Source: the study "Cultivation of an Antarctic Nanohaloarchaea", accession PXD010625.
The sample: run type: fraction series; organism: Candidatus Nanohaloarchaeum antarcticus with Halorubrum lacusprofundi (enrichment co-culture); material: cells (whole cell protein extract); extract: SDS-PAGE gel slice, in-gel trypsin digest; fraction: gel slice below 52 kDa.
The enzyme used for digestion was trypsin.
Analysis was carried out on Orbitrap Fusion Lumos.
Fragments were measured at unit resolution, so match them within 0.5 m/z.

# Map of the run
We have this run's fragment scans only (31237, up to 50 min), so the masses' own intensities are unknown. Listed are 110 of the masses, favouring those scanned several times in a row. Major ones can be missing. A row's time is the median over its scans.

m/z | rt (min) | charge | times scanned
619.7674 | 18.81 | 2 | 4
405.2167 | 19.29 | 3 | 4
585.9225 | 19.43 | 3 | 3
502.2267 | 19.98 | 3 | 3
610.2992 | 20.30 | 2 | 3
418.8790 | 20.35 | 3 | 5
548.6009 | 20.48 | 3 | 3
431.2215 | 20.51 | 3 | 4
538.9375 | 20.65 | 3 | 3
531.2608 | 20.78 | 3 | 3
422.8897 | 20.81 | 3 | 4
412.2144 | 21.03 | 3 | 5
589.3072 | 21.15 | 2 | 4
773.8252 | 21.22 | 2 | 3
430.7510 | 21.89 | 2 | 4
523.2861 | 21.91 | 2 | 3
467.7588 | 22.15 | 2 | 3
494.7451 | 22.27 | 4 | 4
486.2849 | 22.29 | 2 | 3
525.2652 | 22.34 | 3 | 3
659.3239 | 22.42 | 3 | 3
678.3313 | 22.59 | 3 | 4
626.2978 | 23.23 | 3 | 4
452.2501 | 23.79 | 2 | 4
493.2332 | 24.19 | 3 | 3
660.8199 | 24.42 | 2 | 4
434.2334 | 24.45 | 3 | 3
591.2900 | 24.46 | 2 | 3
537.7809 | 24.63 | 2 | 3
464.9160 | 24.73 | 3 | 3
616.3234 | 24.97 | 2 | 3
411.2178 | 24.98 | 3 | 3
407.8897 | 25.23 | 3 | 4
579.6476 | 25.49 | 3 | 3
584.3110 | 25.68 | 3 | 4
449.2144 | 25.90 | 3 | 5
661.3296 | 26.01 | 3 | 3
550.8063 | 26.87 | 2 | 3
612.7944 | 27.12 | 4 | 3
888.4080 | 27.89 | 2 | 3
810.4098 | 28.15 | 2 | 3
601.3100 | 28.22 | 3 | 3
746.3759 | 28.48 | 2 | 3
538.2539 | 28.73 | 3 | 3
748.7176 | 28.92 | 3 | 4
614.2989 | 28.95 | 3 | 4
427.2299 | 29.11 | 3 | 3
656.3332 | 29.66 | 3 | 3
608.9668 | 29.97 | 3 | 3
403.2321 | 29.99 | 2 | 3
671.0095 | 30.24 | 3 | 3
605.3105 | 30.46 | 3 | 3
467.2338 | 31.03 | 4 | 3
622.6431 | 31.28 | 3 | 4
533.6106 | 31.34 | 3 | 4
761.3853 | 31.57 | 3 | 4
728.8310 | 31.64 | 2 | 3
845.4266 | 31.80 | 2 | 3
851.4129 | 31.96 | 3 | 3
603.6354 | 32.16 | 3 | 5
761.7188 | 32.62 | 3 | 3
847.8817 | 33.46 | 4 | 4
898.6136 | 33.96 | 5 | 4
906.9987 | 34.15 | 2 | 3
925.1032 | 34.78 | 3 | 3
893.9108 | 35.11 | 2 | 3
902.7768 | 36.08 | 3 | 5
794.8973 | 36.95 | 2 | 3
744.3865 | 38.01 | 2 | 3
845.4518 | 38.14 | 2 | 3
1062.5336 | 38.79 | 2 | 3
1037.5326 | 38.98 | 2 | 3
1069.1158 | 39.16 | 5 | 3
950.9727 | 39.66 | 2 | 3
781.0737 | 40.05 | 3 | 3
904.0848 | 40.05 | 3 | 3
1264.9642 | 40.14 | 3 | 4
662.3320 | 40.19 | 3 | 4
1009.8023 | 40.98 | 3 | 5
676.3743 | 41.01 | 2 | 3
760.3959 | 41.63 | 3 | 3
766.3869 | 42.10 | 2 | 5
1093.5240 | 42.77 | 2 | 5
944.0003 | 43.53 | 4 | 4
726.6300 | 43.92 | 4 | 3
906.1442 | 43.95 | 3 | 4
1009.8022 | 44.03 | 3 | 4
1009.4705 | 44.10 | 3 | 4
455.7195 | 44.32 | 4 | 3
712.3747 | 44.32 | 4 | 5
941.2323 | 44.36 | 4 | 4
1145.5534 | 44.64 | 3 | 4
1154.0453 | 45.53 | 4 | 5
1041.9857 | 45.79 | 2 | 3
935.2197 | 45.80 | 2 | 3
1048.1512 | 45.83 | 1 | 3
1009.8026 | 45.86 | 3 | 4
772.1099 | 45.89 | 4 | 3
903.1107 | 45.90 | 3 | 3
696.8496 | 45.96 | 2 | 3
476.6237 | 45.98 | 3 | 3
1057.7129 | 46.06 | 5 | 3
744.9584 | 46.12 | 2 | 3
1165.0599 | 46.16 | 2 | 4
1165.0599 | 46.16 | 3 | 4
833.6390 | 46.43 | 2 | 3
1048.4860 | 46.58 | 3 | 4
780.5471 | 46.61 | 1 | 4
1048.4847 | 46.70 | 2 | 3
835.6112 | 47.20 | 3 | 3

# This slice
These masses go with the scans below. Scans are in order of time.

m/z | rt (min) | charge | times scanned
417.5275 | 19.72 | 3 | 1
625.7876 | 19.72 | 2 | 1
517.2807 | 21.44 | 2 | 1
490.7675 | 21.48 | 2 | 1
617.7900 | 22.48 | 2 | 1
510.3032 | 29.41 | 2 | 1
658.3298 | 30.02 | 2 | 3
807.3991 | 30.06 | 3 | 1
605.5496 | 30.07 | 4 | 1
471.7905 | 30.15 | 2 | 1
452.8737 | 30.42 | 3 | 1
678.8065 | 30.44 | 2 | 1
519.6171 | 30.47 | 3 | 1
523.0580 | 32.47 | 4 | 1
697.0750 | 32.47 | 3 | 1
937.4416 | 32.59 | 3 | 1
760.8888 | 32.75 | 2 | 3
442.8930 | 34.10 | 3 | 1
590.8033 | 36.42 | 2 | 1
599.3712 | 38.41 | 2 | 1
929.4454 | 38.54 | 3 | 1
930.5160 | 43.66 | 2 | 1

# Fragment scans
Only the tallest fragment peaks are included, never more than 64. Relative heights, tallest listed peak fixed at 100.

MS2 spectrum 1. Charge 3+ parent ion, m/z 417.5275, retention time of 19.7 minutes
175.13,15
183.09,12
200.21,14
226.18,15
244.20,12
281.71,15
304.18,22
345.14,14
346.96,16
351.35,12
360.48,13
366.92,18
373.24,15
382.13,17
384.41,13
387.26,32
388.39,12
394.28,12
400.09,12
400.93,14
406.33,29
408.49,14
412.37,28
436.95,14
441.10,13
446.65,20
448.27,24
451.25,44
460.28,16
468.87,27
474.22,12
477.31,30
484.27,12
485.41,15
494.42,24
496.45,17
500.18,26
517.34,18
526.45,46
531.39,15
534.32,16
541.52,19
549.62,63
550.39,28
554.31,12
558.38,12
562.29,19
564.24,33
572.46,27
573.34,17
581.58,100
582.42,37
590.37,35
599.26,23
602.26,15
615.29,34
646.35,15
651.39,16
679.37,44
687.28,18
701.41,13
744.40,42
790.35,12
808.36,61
Peak assignments: y6 at 808.36 | y8^2 at 526.45 | y5 at 679.37 | y3 at 451.25 | y9^2 at 590.37 | y4 at 564.24 | y7^2 at 468.87 | y2 at 304.18 | b6 at 687.28 | y1 at 175.13 | b2 at 200.21 | b7^2 at 400.93 | b8^2 at 474.22 | b2-NH3 at 183.09 | b5-H2O at 554.31
Putative peptide: AQDKEDLM[+15.9949]ER
Probability correct: 99%

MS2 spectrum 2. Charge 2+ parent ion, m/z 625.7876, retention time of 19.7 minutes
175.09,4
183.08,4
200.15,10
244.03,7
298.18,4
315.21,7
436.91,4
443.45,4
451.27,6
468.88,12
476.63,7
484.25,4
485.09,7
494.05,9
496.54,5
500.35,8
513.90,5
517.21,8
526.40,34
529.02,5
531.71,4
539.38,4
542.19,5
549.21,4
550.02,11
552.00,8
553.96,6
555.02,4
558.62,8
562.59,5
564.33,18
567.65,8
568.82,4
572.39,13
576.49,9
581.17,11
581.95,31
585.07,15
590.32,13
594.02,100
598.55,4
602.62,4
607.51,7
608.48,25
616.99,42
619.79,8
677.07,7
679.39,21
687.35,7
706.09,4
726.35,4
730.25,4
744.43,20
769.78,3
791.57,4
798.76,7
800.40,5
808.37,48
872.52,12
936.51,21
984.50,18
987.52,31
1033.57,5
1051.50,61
The same neutral mass as scan 1, in a different charge state and at about the same time. Recurring here: that scan's y1, y3, y4, y5, y6, y7^2, y8^2 and y9^2.
Peak assignments: y8 at 1051.50 | y6 at 808.37 | prec-H2O^2 at 616.99 | y8^2 at 526.40 | y5 at 679.39 | y7 at 936.51 | y4 at 564.33 | b5 at 572.39 | y9^2 at 590.32 | y7^2 at 468.88 | b2 at 200.15 | b3 at 315.21 | b6 at 687.35 | y3 at 451.27 | b7 at 800.40 | y8-H2O at 1033.57 | b2-NH3 at 183.08 | b3-NH3 at 298.18 | y1 at 175.09
Putative peptide: AQDKEDLM[+15.9949]ER
Probability correct: 99%

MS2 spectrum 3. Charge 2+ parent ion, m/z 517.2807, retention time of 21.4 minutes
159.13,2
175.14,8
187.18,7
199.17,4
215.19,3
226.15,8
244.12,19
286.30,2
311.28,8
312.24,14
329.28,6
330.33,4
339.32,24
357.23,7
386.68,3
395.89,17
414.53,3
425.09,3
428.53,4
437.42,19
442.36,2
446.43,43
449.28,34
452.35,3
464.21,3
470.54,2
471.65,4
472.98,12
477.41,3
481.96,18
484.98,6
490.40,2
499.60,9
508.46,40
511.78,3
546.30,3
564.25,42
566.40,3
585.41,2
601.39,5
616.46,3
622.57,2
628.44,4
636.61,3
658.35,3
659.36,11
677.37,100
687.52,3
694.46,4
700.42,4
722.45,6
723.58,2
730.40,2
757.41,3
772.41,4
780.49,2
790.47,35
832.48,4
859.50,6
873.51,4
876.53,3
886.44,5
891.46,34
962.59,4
Peak assignments: y5 at 677.37 | y7^2 at 446.43 | y4 at 564.25 | prec-H2O^2 at 508.46 | y6 at 790.47 | y7 at 891.46 | y3 at 449.28 | y5^2 or b4-H2O at 339.32 | y7-H2O^2 at 437.42 | b3 at 244.12 | y8^2 at 481.96 | y6^2 at 395.89 | y2 at 312.24 | y8-H2O^2 at 472.98 | y5-H2O at 659.36 | y1 at 175.14 | b3-H2O at 226.15 | b4 at 357.23 | a4 at 329.28 | b8 at 859.50 | b7 at 722.45 | y7-H2O at 873.51 | y8 at 962.59 | y6-H2O at 772.41 | a7 at 694.46 | y4-H2O at 546.30 | b5-H2O at 452.35 | a5 at 442.36 | b6 at 585.41 | b7 isotope at 723.58
Putative peptide: AATILDHHR
Probability correct: 99%

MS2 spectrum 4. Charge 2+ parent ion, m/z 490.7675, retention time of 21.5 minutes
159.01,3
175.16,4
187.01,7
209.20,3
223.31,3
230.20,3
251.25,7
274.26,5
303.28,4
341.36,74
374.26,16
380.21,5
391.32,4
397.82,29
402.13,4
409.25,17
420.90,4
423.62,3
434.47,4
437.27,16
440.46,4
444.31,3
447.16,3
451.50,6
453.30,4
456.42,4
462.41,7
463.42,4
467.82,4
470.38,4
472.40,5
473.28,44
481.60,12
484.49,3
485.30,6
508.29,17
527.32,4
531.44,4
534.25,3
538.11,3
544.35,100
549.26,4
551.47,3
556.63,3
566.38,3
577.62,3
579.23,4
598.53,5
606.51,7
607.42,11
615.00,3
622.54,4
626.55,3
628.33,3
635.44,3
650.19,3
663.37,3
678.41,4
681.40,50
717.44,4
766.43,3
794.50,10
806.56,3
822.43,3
Peak assignments: y6 at 544.35 | y7^2 at 341.36 | y7 at 681.40 | y5 at 473.28 | y8^2 at 397.82 | a4 at 409.25 | b5 at 508.29 | b4 at 437.27 | y4 at 374.26 | prec-H2O^2 at 481.60 | b6 at 607.42 | y8 at 794.50 | b2 at 187.01 | b7 at 678.41 | b8-H2O at 717.44 | y1 at 175.16 | y3 at 303.28 | y6-NH3 at 527.32 | b9 at 806.56
Putative peptide: GELHAVAGAR
Probability correct: 99%

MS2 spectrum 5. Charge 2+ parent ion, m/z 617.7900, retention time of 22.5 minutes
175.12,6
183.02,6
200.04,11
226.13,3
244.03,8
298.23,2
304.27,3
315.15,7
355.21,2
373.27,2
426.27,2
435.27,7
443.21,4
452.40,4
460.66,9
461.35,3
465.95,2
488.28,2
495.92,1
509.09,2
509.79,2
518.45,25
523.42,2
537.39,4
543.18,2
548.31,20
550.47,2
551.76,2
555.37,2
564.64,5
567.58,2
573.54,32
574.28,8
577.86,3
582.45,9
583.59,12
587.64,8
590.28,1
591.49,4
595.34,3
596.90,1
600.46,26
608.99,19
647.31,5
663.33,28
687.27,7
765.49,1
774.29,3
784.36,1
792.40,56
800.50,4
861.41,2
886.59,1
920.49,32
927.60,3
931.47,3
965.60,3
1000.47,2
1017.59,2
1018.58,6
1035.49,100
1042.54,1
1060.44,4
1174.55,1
Compared with scan 2, this peptide measures about 16.00 Da lighter. Shared peaks include that scan's b2, b3, b6, b7 and y1. Shifted by that mass: scan 2's y3 to 435.27, y4 to 548.31, y5 to 663.33, y6 to 792.40, y7 to 920.49.
Peak assignments: y8 at 1035.49 | y6 at 792.40 | y9-H2O^2 at 573.54 | y7 at 920.49 | y5 at 663.33 | y8^2 at 518.45 | y4 at 548.31 | prec-H2O^2 at 608.99 | b2 at 200.04 | y9^2 at 582.45 | y7^2 at 460.66 | y3 at 435.27 | b6 at 687.27 | b3 at 315.15 | b2-NH3 at 183.02 | y1 at 175.12 | b9 at 1060.44 | b4 at 443.21 | b7 at 800.50 | y6-H2O at 774.29 | b8 at 931.47 | y2 at 304.27 | y8-H2O at 1017.59 | b3-NH3 at 298.23 | b5-NH3 at 555.37
Putative peptide: AQDKEDLMER
Probability correct: 99%

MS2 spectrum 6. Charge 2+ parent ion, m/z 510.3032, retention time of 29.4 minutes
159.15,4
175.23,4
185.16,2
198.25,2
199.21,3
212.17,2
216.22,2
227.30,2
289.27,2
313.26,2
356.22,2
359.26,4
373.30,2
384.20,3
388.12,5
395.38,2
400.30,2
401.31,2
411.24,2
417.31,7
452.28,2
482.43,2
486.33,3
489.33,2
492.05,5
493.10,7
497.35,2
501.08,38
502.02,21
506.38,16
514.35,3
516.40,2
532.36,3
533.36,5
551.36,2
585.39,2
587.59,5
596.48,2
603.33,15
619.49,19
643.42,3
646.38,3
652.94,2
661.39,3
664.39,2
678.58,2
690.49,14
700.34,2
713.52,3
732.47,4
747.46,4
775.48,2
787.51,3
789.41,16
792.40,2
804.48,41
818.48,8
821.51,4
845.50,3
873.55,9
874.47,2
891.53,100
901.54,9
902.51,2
Peak assignments: y8 at 891.53 | y7 at 804.48 | prec-H2O^2 at 501.08 | y5 at 619.49 | y4 at 506.38 | y6 at 690.49 | y8-H2O at 873.55 | y1 at 175.23 | y3 at 359.26 | b7 at 732.47 | b5 at 514.35 | b2-NH3 at 199.21 | b4-NH3 at 384.20 | b6-H2O at 643.42 | b6 at 661.39 | b8 at 845.50 | a5 at 486.33 | y7-NH3 at 787.51 | b3-NH3 at 313.26 | a4 at 373.30
Putative peptide: KSNALFALR
Probability correct: 99%

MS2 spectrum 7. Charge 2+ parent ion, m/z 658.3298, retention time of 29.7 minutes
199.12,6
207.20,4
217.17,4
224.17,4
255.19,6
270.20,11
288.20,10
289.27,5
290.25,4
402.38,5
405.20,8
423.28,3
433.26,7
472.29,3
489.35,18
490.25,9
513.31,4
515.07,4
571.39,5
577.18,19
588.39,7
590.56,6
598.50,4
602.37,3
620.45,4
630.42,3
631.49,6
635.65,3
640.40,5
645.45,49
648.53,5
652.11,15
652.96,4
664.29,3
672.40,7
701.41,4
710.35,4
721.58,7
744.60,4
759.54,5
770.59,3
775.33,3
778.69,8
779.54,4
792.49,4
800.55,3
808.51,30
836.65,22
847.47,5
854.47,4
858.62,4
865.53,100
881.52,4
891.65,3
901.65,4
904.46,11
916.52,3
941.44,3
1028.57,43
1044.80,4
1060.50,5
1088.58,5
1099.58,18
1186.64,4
Peak assignments: y9 at 865.53 | y7 at 645.45 | y10 at 1028.57 | y8 at 808.51 | y5 at 489.35 | y11 at 1099.58 | b3-H2O at 270.20 | b3 at 288.20 | y8^2 at 405.20 | y6 at 588.39 | b2-H2O at 199.12 | y3 at 289.27 | y4 at 402.38 | y6-NH3 at 571.39 | y9-H2O at 847.47 | b7-H2O at 710.35 | b2 at 217.17 | y12 at 1186.64 | y5-NH3 at 472.29 | a4 at 423.28
Putative peptide: ESAYGYGVSLAAK
Probability correct: 99%

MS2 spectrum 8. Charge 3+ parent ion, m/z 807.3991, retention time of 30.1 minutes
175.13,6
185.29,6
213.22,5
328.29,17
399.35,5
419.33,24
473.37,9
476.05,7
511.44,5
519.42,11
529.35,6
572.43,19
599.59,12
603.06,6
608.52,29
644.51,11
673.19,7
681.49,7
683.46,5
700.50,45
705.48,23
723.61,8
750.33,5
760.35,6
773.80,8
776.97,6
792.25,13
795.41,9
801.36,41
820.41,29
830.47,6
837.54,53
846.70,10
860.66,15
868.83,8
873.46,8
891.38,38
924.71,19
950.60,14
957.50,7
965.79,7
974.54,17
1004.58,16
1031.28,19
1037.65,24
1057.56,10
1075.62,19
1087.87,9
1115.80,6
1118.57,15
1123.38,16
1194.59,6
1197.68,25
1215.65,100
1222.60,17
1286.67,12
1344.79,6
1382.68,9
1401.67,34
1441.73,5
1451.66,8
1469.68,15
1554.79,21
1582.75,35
Peak assignments: y7 at 837.54 | y6 at 700.50 | prec-H2O^3 at 801.36 | b14 at 1582.75 | y10 at 1197.68 | y7^2 at 419.33 | y9 at 1037.65 | b18^2 at 1031.28 | b16^2 at 924.71 | b10 at 1075.62 | y5 at 572.43 | b11 at 1222.60 | b9 at 974.54 | b20^2 at 1123.38 | b15^2 at 860.66 | b13 at 1469.68 | y8 at 950.60 | b14^2 at 792.25 | y10^2 at 599.59 | y16^3 at 644.51 | y9^2 at 519.42 | b10-H2O at 1057.56 | y4 at 473.37 | b19^2 at 1087.87 | b12 at 1382.68 | b8 at 873.46 | y12^2 at 723.61 | b13-H2O at 1451.66 | y11^2 at 673.19 | y8^2 at 476.05 | y11 at 1344.79 | b10-H2O^2 at 529.35 | y1 at 175.13 | b11-H2O^2 at 603.06 | b7 at 760.35 | y14^2 at 830.47
Putative peptide: TASNDRDLTTFC[+57.0215]SLHQVNIAR via the M+1 peak
Probability correct: 99%

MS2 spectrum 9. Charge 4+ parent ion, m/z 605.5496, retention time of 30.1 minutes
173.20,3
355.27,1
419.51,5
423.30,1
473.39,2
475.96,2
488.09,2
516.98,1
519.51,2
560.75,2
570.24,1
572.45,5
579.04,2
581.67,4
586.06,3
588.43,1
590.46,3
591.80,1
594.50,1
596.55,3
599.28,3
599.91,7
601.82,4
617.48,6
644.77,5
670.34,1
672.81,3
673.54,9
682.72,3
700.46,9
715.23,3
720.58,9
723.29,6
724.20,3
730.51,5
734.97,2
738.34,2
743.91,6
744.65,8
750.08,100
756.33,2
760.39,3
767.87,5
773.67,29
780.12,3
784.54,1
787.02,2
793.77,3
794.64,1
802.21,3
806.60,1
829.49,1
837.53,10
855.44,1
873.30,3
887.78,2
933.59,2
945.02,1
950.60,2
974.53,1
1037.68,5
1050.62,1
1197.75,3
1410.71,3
Peak assignments: y19^3 at 750.08 | y20^3 or y13^2 at 773.67 | y7 at 837.53 | y6 at 700.46 | y12^2 at 723.29 | y9 at 1037.68 | y7^2 at 419.51 | y5 at 572.45 | b2 at 173.20 | b7 at 760.39 | y10 at 1197.75 | y11^2 at 672.81 | y10^2 at 599.28 | y10-H2O^2 at 590.46 | y4 at 473.39 | y9^2 at 519.51 | b9 at 974.53
Putative peptide: TASNDRDLTTFC[+57.0215]SLHQVNIAR
Probability correct: 99%

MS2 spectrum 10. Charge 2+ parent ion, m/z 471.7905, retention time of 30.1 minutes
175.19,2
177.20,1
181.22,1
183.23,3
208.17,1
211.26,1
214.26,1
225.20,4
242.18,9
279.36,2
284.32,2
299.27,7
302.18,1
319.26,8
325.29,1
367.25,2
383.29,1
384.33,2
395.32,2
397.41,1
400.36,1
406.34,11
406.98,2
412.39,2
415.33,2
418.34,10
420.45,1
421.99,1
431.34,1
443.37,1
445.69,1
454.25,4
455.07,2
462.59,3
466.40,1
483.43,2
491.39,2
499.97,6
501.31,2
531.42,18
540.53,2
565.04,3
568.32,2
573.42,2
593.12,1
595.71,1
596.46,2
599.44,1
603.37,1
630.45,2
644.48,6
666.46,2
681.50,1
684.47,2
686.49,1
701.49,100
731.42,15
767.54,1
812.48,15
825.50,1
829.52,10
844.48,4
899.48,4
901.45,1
Peak assignments: y7 at 701.49 | y5 at 531.42 | y8-NH3 at 812.48 | y8-H2O^2 at 406.34 | y4 at 418.34 | y8 at 829.52 | b2 at 242.18 | y3 at 319.26 | b3 at 299.27 | y6 at 644.48 | b2-NH3 at 225.20 | a4 at 384.33 | b4 at 412.39 | b4-NH3 at 395.32
Putative peptide: LQGLLVGSR
Probability correct: 99%

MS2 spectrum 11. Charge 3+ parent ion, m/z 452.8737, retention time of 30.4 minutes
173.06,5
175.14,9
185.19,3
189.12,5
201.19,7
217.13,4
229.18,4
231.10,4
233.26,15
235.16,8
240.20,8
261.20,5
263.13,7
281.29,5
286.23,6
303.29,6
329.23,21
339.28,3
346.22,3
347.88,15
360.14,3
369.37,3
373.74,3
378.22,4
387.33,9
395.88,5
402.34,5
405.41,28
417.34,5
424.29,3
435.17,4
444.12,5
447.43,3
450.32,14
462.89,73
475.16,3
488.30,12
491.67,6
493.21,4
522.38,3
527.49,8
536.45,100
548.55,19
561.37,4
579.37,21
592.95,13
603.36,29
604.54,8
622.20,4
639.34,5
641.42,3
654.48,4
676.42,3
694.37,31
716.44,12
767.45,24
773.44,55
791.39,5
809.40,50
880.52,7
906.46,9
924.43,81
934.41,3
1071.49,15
Peak assignments: y8^2 at 536.45 | y7 at 924.43 | y7^2 at 462.89 | y6 at 809.40 | y5 at 694.37 | y6^2 at 405.41 | y4 at 579.37 | y8 at 1071.49 | y5^2 at 347.88 | y3 at 450.32 | y9^2 at 592.95 | y1 at 175.14 | y7-H2O at 906.46 | y8-H2O^2 or b9^2 at 527.49 | y2 at 303.29 | b2 at 173.06 | y6-H2O at 791.39 | y4-H2O at 561.37
Putative peptide: GDLFDDDEFKR
Probability correct: 99%

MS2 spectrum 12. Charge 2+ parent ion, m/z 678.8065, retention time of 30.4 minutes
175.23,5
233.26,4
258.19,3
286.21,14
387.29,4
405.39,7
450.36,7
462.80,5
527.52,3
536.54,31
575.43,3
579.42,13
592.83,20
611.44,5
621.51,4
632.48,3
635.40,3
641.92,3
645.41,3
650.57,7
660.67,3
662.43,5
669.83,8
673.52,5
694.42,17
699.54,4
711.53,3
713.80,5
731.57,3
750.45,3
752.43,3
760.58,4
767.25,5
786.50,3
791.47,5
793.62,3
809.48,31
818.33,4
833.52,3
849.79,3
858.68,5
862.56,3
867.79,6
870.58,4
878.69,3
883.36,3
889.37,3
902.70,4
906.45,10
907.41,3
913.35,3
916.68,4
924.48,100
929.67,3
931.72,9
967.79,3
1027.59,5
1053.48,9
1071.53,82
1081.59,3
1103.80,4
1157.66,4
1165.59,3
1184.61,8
The same neutral mass as scan 11, in a different charge state and at about the same time. Shared peaks include scan 11's y4, y5, y6, y7, y7^2, y8, y8^2 and y9^2.
Peak assignments: y7 at 924.48 | y8 at 1071.53 | y8^2 at 536.54 | y6 at 809.48 | y9^2 at 592.83 | y5 at 694.42 | b3 at 286.21 | y4 at 579.42 | y7-H2O at 906.45 | y8-H2O at 1053.48 | prec-H2O^2 at 669.83 | y9 at 1184.61 | y3 at 450.36 | y1 at 175.23 | y7^2 at 462.80 | y6-H2O at 791.47 | b8-H2O at 889.37 | a3 at 258.19 | b10-NH3 at 1165.59 | b6-H2O at 645.41
Putative peptide: GDLFDDDEFKR
Probability correct: 99%

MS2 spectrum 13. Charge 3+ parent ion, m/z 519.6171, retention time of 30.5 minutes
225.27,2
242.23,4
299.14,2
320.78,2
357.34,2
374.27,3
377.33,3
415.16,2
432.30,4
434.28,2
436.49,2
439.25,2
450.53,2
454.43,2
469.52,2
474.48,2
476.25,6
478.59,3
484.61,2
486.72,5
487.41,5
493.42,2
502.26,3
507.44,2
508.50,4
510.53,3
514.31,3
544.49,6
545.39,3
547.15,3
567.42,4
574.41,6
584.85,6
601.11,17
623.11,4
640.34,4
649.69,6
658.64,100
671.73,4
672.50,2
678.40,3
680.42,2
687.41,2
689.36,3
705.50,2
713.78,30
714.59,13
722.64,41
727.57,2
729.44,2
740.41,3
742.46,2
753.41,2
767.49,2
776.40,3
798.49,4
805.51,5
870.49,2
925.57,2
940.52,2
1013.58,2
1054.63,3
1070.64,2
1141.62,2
Peak assignments: y11^2 at 658.64 | y12^2 at 722.64 | y10^2 at 601.11 | y5 at 574.41 | y9^2 at 544.49 | y4 at 487.41 | b5-H2O at 567.42 | y7-H2O at 798.49 | b2 at 242.23 | y3 at 374.27 | b7 at 870.49 | b9 at 1070.64 | y6 at 687.41
Putative peptide: LQDLDRELSLAQR
Probability correct: 99%

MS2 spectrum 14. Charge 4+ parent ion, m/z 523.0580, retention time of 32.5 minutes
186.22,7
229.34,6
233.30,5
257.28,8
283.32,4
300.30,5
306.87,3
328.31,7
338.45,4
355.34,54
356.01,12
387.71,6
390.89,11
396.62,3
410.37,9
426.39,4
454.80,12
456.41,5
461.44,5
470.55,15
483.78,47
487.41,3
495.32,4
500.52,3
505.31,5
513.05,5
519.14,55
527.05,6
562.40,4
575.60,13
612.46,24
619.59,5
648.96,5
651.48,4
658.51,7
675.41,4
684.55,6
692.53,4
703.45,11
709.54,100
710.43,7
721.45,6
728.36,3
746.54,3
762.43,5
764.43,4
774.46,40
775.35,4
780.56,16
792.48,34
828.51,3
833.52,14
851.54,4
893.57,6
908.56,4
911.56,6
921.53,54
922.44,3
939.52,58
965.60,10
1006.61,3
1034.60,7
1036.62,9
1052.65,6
Peak assignments: y6 at 709.54 | b9 at 939.52 | y11^2 at 519.14 | b9-H2O at 921.53 | y6^2 at 355.34 | y10^2 at 483.78 | b8-H2O at 774.46 | b8 at 792.48 | y5 at 612.46 | y7 at 780.56 | b9^2 at 470.55 | y8-H2O at 833.52 | y12^2 at 575.60 | y9^2 at 454.80 | b7-H2O at 703.45 | y7^2 at 390.89 | y10 at 965.60 | y11 at 1036.62 | b4-H2O at 410.37 | b10-H2O at 1034.60 | y6 isotope at 710.43 | b10 at 1052.65 | b19^2 at 893.57 | a9 at 911.56 | b7 at 721.45 | y14^2 at 684.55 | y13^2 at 648.96 | b8-H2O isotope at 775.35 | y8 at 851.54 | b11^2 at 562.40 | y9 at 908.56 | a8 at 764.43 | b9-H2O isotope at 922.44
Putative peptide: EAARPPVAFIAGGAAPPVLKR via the M+1 peak
Probability correct: 99%

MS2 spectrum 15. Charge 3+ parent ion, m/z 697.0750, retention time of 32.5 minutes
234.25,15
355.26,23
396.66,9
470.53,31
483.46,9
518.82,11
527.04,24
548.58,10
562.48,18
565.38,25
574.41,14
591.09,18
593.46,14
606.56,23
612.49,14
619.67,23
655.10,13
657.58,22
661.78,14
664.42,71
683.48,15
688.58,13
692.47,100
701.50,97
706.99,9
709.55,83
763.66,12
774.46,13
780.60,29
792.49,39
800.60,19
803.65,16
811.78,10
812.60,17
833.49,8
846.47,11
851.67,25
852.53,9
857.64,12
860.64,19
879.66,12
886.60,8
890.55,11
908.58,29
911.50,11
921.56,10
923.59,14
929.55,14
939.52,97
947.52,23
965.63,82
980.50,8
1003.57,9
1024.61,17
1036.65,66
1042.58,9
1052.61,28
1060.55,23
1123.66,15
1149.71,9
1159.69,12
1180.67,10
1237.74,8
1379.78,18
Peak assignments: y6-NH3 at 692.47 | b9 at 939.52 | y6 at 709.55 | y10 at 965.63 | y11 at 1036.65 | b8 at 792.49 | b9^2 at 470.53 | y7 at 780.60 | y9 at 908.58 | b10 at 1052.61 | y8 at 851.67 | b10^2 at 527.04 | b13^2 at 619.67 | y18^3 at 606.56 | y6^2 at 355.26 | b12^2 at 591.09 | b15 at 1379.78 | b11^2 at 562.48 | b11 at 1123.66 | y5 at 612.49 | b8-H2O at 774.46 | b14^2 at 655.10 | y9-H2O at 890.55 | y11^2 at 518.82 | a9 at 911.50 | b12 at 1180.67 | b9-H2O at 921.56 | b8^2 at 396.66 | y12 at 1149.71 | y8 isotope at 852.53 | y10^2 at 483.46 | y8-H2O at 833.49 | b13 at 1237.74
Putative peptide: EAARPPVAFIAGGAAPPVLKR via the M+1 peak
Probability correct: 99%

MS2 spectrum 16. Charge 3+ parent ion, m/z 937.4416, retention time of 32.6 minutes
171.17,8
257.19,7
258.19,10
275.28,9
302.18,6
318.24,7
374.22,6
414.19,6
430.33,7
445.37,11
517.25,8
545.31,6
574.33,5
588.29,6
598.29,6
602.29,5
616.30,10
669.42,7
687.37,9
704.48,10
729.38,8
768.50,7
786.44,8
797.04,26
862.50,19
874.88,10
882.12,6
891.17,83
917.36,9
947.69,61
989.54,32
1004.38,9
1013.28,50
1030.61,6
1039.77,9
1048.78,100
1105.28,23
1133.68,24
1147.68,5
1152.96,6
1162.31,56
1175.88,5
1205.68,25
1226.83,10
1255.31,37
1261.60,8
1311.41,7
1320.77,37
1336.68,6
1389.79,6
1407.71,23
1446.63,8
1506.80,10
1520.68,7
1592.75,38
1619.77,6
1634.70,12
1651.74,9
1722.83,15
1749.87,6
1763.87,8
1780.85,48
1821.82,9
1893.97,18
Peak assignments: y20^2 at 1048.78 | y17^2 at 891.17 | y18^2 at 947.69 | y23^2 at 1162.31 | y19^2 at 1013.28 | y17 at 1780.85 | y15 at 1592.75 | y25^2 at 1255.31 | y12 or y26^2 at 1320.77 | y9 at 989.54 | y15^2 at 797.04 | y11 at 1205.68 | y22^2 at 1133.68 | y21^2 at 1105.28 | y13 at 1407.71 | y16^2 at 862.50 | y18 at 1893.97 | y4 at 445.37 | y13^2 at 704.48 | y26-H2O^3 at 874.88 | y2-NH3 at 258.19 | y24^2 at 1226.83 | a8 at 687.37 | b10 at 917.36 | y20-H2O^2 at 1039.77 | y2 at 275.28 | b19 at 1821.82 | a6 at 517.25 | y7-NH3 at 729.38 | y17-NH3 at 1763.87 | b9 at 786.44 | b2 at 171.17 | y2-H2O at 257.19 | b6 at 545.31 | b11 at 1030.61 | y17-H2O^2 at 882.12 | y13-H2O at 1389.79 | b3 at 302.18 | y3 at 374.22 | y5 at 574.33 | b7 at 602.29
Putative peptide: AVMGEGGIAMIGMGQSDTDSRATEAVQK
Probability correct: 99%

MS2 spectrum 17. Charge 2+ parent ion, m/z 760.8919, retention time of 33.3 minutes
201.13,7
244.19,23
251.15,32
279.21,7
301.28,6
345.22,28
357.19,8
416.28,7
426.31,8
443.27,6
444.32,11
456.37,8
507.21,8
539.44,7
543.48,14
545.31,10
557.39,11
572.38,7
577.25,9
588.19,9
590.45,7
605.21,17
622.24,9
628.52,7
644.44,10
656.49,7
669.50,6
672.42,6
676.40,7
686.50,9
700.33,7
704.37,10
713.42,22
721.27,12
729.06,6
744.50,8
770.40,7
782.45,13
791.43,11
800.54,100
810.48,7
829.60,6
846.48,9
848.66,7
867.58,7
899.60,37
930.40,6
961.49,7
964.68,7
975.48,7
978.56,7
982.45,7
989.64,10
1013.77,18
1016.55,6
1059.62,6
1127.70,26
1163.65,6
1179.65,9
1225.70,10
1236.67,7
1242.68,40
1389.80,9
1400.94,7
Peak assignments: y8 at 800.54 | y12 at 1242.68 | y9 at 899.60 | a2 at 251.15 | y3 at 345.22 | y11 at 1127.70 | y2 at 244.19 | y7 at 713.42 | y10 at 1013.77 | b5-NH3 at 605.21 | y5 at 543.48 | y8-H2O at 782.45 | b6 at 721.27 | b7-NH3 at 791.43 | y4 at 444.32 | b6-NH3 at 704.37 | y12-NH3 at 1225.70 | y13-H2O^2 at 686.50 | y13 at 1389.80 | b5 at 622.24 | y7^2 at 357.19 | y4-H2O at 426.31 | y6 at 656.49 | b9 at 978.56 | b9-NH3 at 961.49 | b2 at 279.21 | b10-H2O at 1059.62
Putative peptide: MFDNNVSGLVVTPK
Probability correct: 99%

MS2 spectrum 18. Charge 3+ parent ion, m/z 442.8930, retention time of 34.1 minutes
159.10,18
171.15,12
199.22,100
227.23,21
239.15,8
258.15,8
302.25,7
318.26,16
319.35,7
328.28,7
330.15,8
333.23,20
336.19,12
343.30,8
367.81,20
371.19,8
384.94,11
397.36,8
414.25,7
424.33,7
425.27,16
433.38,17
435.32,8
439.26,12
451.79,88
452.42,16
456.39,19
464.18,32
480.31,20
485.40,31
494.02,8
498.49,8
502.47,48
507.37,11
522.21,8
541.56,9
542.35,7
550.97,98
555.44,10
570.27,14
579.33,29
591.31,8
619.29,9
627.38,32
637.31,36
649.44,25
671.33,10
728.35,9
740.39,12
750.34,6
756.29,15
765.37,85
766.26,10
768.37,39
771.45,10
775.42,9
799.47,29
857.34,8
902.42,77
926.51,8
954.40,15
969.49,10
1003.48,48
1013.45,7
Peak assignments: a2 at 199.22 | y8^2 at 550.97 | y6^2 at 451.79 | y5 at 765.37 | y6 at 902.42 | y7^2 at 502.47 | y7 at 1003.48 | y3 at 464.18 | y4 at 579.33 | b2 at 227.23 | y2 at 333.23 | y8^3 at 367.81 | immonium W at 159.10 | b4 at 425.27 | y5 isotope at 766.26 | a4 at 397.36
Putative peptide: LIPTHWDMWK
Probability correct: 95%

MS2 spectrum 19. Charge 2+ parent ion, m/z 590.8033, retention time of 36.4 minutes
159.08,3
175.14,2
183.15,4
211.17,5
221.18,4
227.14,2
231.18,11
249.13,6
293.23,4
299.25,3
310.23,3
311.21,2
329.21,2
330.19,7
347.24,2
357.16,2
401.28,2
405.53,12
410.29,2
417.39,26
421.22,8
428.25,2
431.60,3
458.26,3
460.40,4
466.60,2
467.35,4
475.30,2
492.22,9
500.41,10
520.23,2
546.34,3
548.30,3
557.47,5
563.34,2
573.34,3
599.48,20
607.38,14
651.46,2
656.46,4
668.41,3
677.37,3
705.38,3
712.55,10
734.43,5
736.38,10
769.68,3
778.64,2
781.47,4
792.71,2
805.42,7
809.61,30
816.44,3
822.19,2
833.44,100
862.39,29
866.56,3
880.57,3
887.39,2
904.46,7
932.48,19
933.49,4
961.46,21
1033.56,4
Peak assignments: y7 at 833.44 | y7^2 or a4 at 417.39 | y8 at 932.48 | y5 at 607.38 | b2-H2O at 231.18 | y6 at 736.38 | b2 at 249.13 | y8 isotope at 933.49 | a2 at 221.18 | y4 at 460.40 | y9 at 1033.56 | a5 at 546.34 | y3 at 347.24 | y1 at 175.14 | y3-H2O at 329.21
Putative peptide: FTVPEFLGDR
Probability correct: 99%

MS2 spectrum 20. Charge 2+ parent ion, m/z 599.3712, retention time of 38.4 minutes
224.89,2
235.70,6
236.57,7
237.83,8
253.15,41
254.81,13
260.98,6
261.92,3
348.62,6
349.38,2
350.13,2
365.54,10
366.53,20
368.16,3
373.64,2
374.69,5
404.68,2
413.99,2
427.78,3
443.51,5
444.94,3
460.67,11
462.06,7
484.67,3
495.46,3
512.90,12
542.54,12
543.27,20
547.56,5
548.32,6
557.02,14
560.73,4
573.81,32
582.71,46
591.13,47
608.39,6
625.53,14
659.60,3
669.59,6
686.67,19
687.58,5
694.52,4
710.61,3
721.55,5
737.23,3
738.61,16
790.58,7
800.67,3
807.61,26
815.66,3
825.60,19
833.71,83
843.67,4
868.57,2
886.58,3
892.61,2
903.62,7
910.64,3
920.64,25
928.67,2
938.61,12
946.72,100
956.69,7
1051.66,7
Peak assignments: y8 at 946.72 | y7 at 833.71 | y5 at 573.81 | b7-H2O at 807.61 | b8-H2O at 920.64 | y6 at 686.67 | b7 at 825.60 | b6 at 738.61 | b5 at 625.53 | y9^2 at 542.54 | b8 at 938.61 | y4 at 460.67 | b3 at 365.54 | b9 at 1051.66 | y6-NH3 at 669.59 | b5-NH3 at 608.39 | b6-NH3 at 721.55 | y6 isotope at 687.58 | y4-NH3 at 443.51 | b4-NH3 at 495.46 | a6 at 710.61 | y7-H2O at 815.66 | y3 at 373.64
Putative peptide: NHLFLLSLIK
Probability correct: 99%

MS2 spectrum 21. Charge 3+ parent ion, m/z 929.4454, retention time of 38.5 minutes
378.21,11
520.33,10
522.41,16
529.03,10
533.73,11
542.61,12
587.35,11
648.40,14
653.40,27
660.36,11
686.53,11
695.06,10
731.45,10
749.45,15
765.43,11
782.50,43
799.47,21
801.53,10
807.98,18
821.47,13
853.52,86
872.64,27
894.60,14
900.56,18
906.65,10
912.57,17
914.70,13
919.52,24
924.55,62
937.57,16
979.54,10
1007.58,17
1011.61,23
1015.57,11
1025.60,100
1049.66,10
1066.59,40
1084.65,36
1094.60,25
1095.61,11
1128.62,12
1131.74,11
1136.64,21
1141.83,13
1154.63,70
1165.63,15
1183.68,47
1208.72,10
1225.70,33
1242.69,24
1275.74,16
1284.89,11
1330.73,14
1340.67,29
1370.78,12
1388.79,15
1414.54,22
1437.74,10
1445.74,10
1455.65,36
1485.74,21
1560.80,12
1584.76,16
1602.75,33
Peak assignments: y9 at 1025.60 | y7 at 853.52 | y10 at 1154.63 | y8 at 924.55 | b11 at 1183.68 | y6 at 782.50 | b10-H2O at 1066.59 | y13 at 1455.65 | b10 at 1084.65 | y11 at 1225.70 | y14 at 1602.75 | y12 at 1340.67 | y5 at 653.40 | b9-H2O at 919.52 | y10-H2O at 1136.64 | y9-H2O at 1007.58 | b9 at 937.57 | y4 at 522.41 | y14-H2O at 1584.76 | b7 at 749.45 | b11-H2O at 1165.63 | b12 at 1330.73 | b6 at 648.40 | b14 at 1560.80 | y6-NH3 at 765.43 | b13 at 1445.74 | b5 at 520.33 | y13-H2O at 1437.74 | b7-H2O at 731.45
Putative peptide: ATPIHQTTSFVFDDAETAAEMYALR via the M+1 peak
Probability correct: 99%

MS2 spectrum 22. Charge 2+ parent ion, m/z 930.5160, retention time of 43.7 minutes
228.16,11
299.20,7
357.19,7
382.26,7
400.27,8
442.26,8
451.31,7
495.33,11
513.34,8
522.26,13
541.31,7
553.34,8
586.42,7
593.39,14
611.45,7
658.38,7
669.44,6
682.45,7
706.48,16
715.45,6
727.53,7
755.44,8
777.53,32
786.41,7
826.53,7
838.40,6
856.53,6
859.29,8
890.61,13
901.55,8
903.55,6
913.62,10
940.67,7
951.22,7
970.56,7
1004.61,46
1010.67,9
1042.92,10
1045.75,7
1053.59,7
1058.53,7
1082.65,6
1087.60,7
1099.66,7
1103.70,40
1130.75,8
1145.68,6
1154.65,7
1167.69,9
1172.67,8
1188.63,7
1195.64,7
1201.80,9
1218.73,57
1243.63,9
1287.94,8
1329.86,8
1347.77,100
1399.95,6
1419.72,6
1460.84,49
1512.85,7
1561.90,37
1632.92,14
Peak assignments: none
Putative peptide: unassigned

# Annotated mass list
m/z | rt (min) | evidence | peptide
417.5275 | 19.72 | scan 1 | AQDKEDLM[+15.9949]ER
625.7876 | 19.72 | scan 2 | AQDKEDLM[+15.9949]ER
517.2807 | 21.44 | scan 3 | AATILDHHR
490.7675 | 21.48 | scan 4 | GELHAVAGAR
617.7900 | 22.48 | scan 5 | AQDKEDLMER
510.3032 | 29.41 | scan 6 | KSNALFALR
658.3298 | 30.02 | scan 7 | ESAYGYGVSLAAK
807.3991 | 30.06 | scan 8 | TASNDRDLTTFC[+57.0215]SLHQVNIAR via the M+1 peak
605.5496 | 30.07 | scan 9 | TASNDRDLTTFC[+57.0215]SLHQVNIAR
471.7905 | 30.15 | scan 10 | LQGLLVGSR
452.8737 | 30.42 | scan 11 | GDLFDDDEFKR
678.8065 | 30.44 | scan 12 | GDLFDDDEFKR
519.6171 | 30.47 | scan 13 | LQDLDRELSLAQR
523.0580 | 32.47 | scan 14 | EAARPPVAFIAGGAAPPVLKR via the M+1 peak
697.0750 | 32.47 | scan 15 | EAARPPVAFIAGGAAPPVLKR via the M+1 peak
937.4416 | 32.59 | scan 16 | AVMGEGGIAMIGMGQSDTDSRATEAVQK
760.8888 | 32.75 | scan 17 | MFDNNVSGLVVTPK
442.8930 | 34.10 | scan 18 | LIPTHWDMWK
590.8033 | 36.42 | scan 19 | FTVPEFLGDR
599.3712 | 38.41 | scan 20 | NHLFLLSLIK
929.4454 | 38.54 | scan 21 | ATPIHQTTSFVFDDAETAAEMYALR via the M+1 peak
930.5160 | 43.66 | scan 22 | unassigned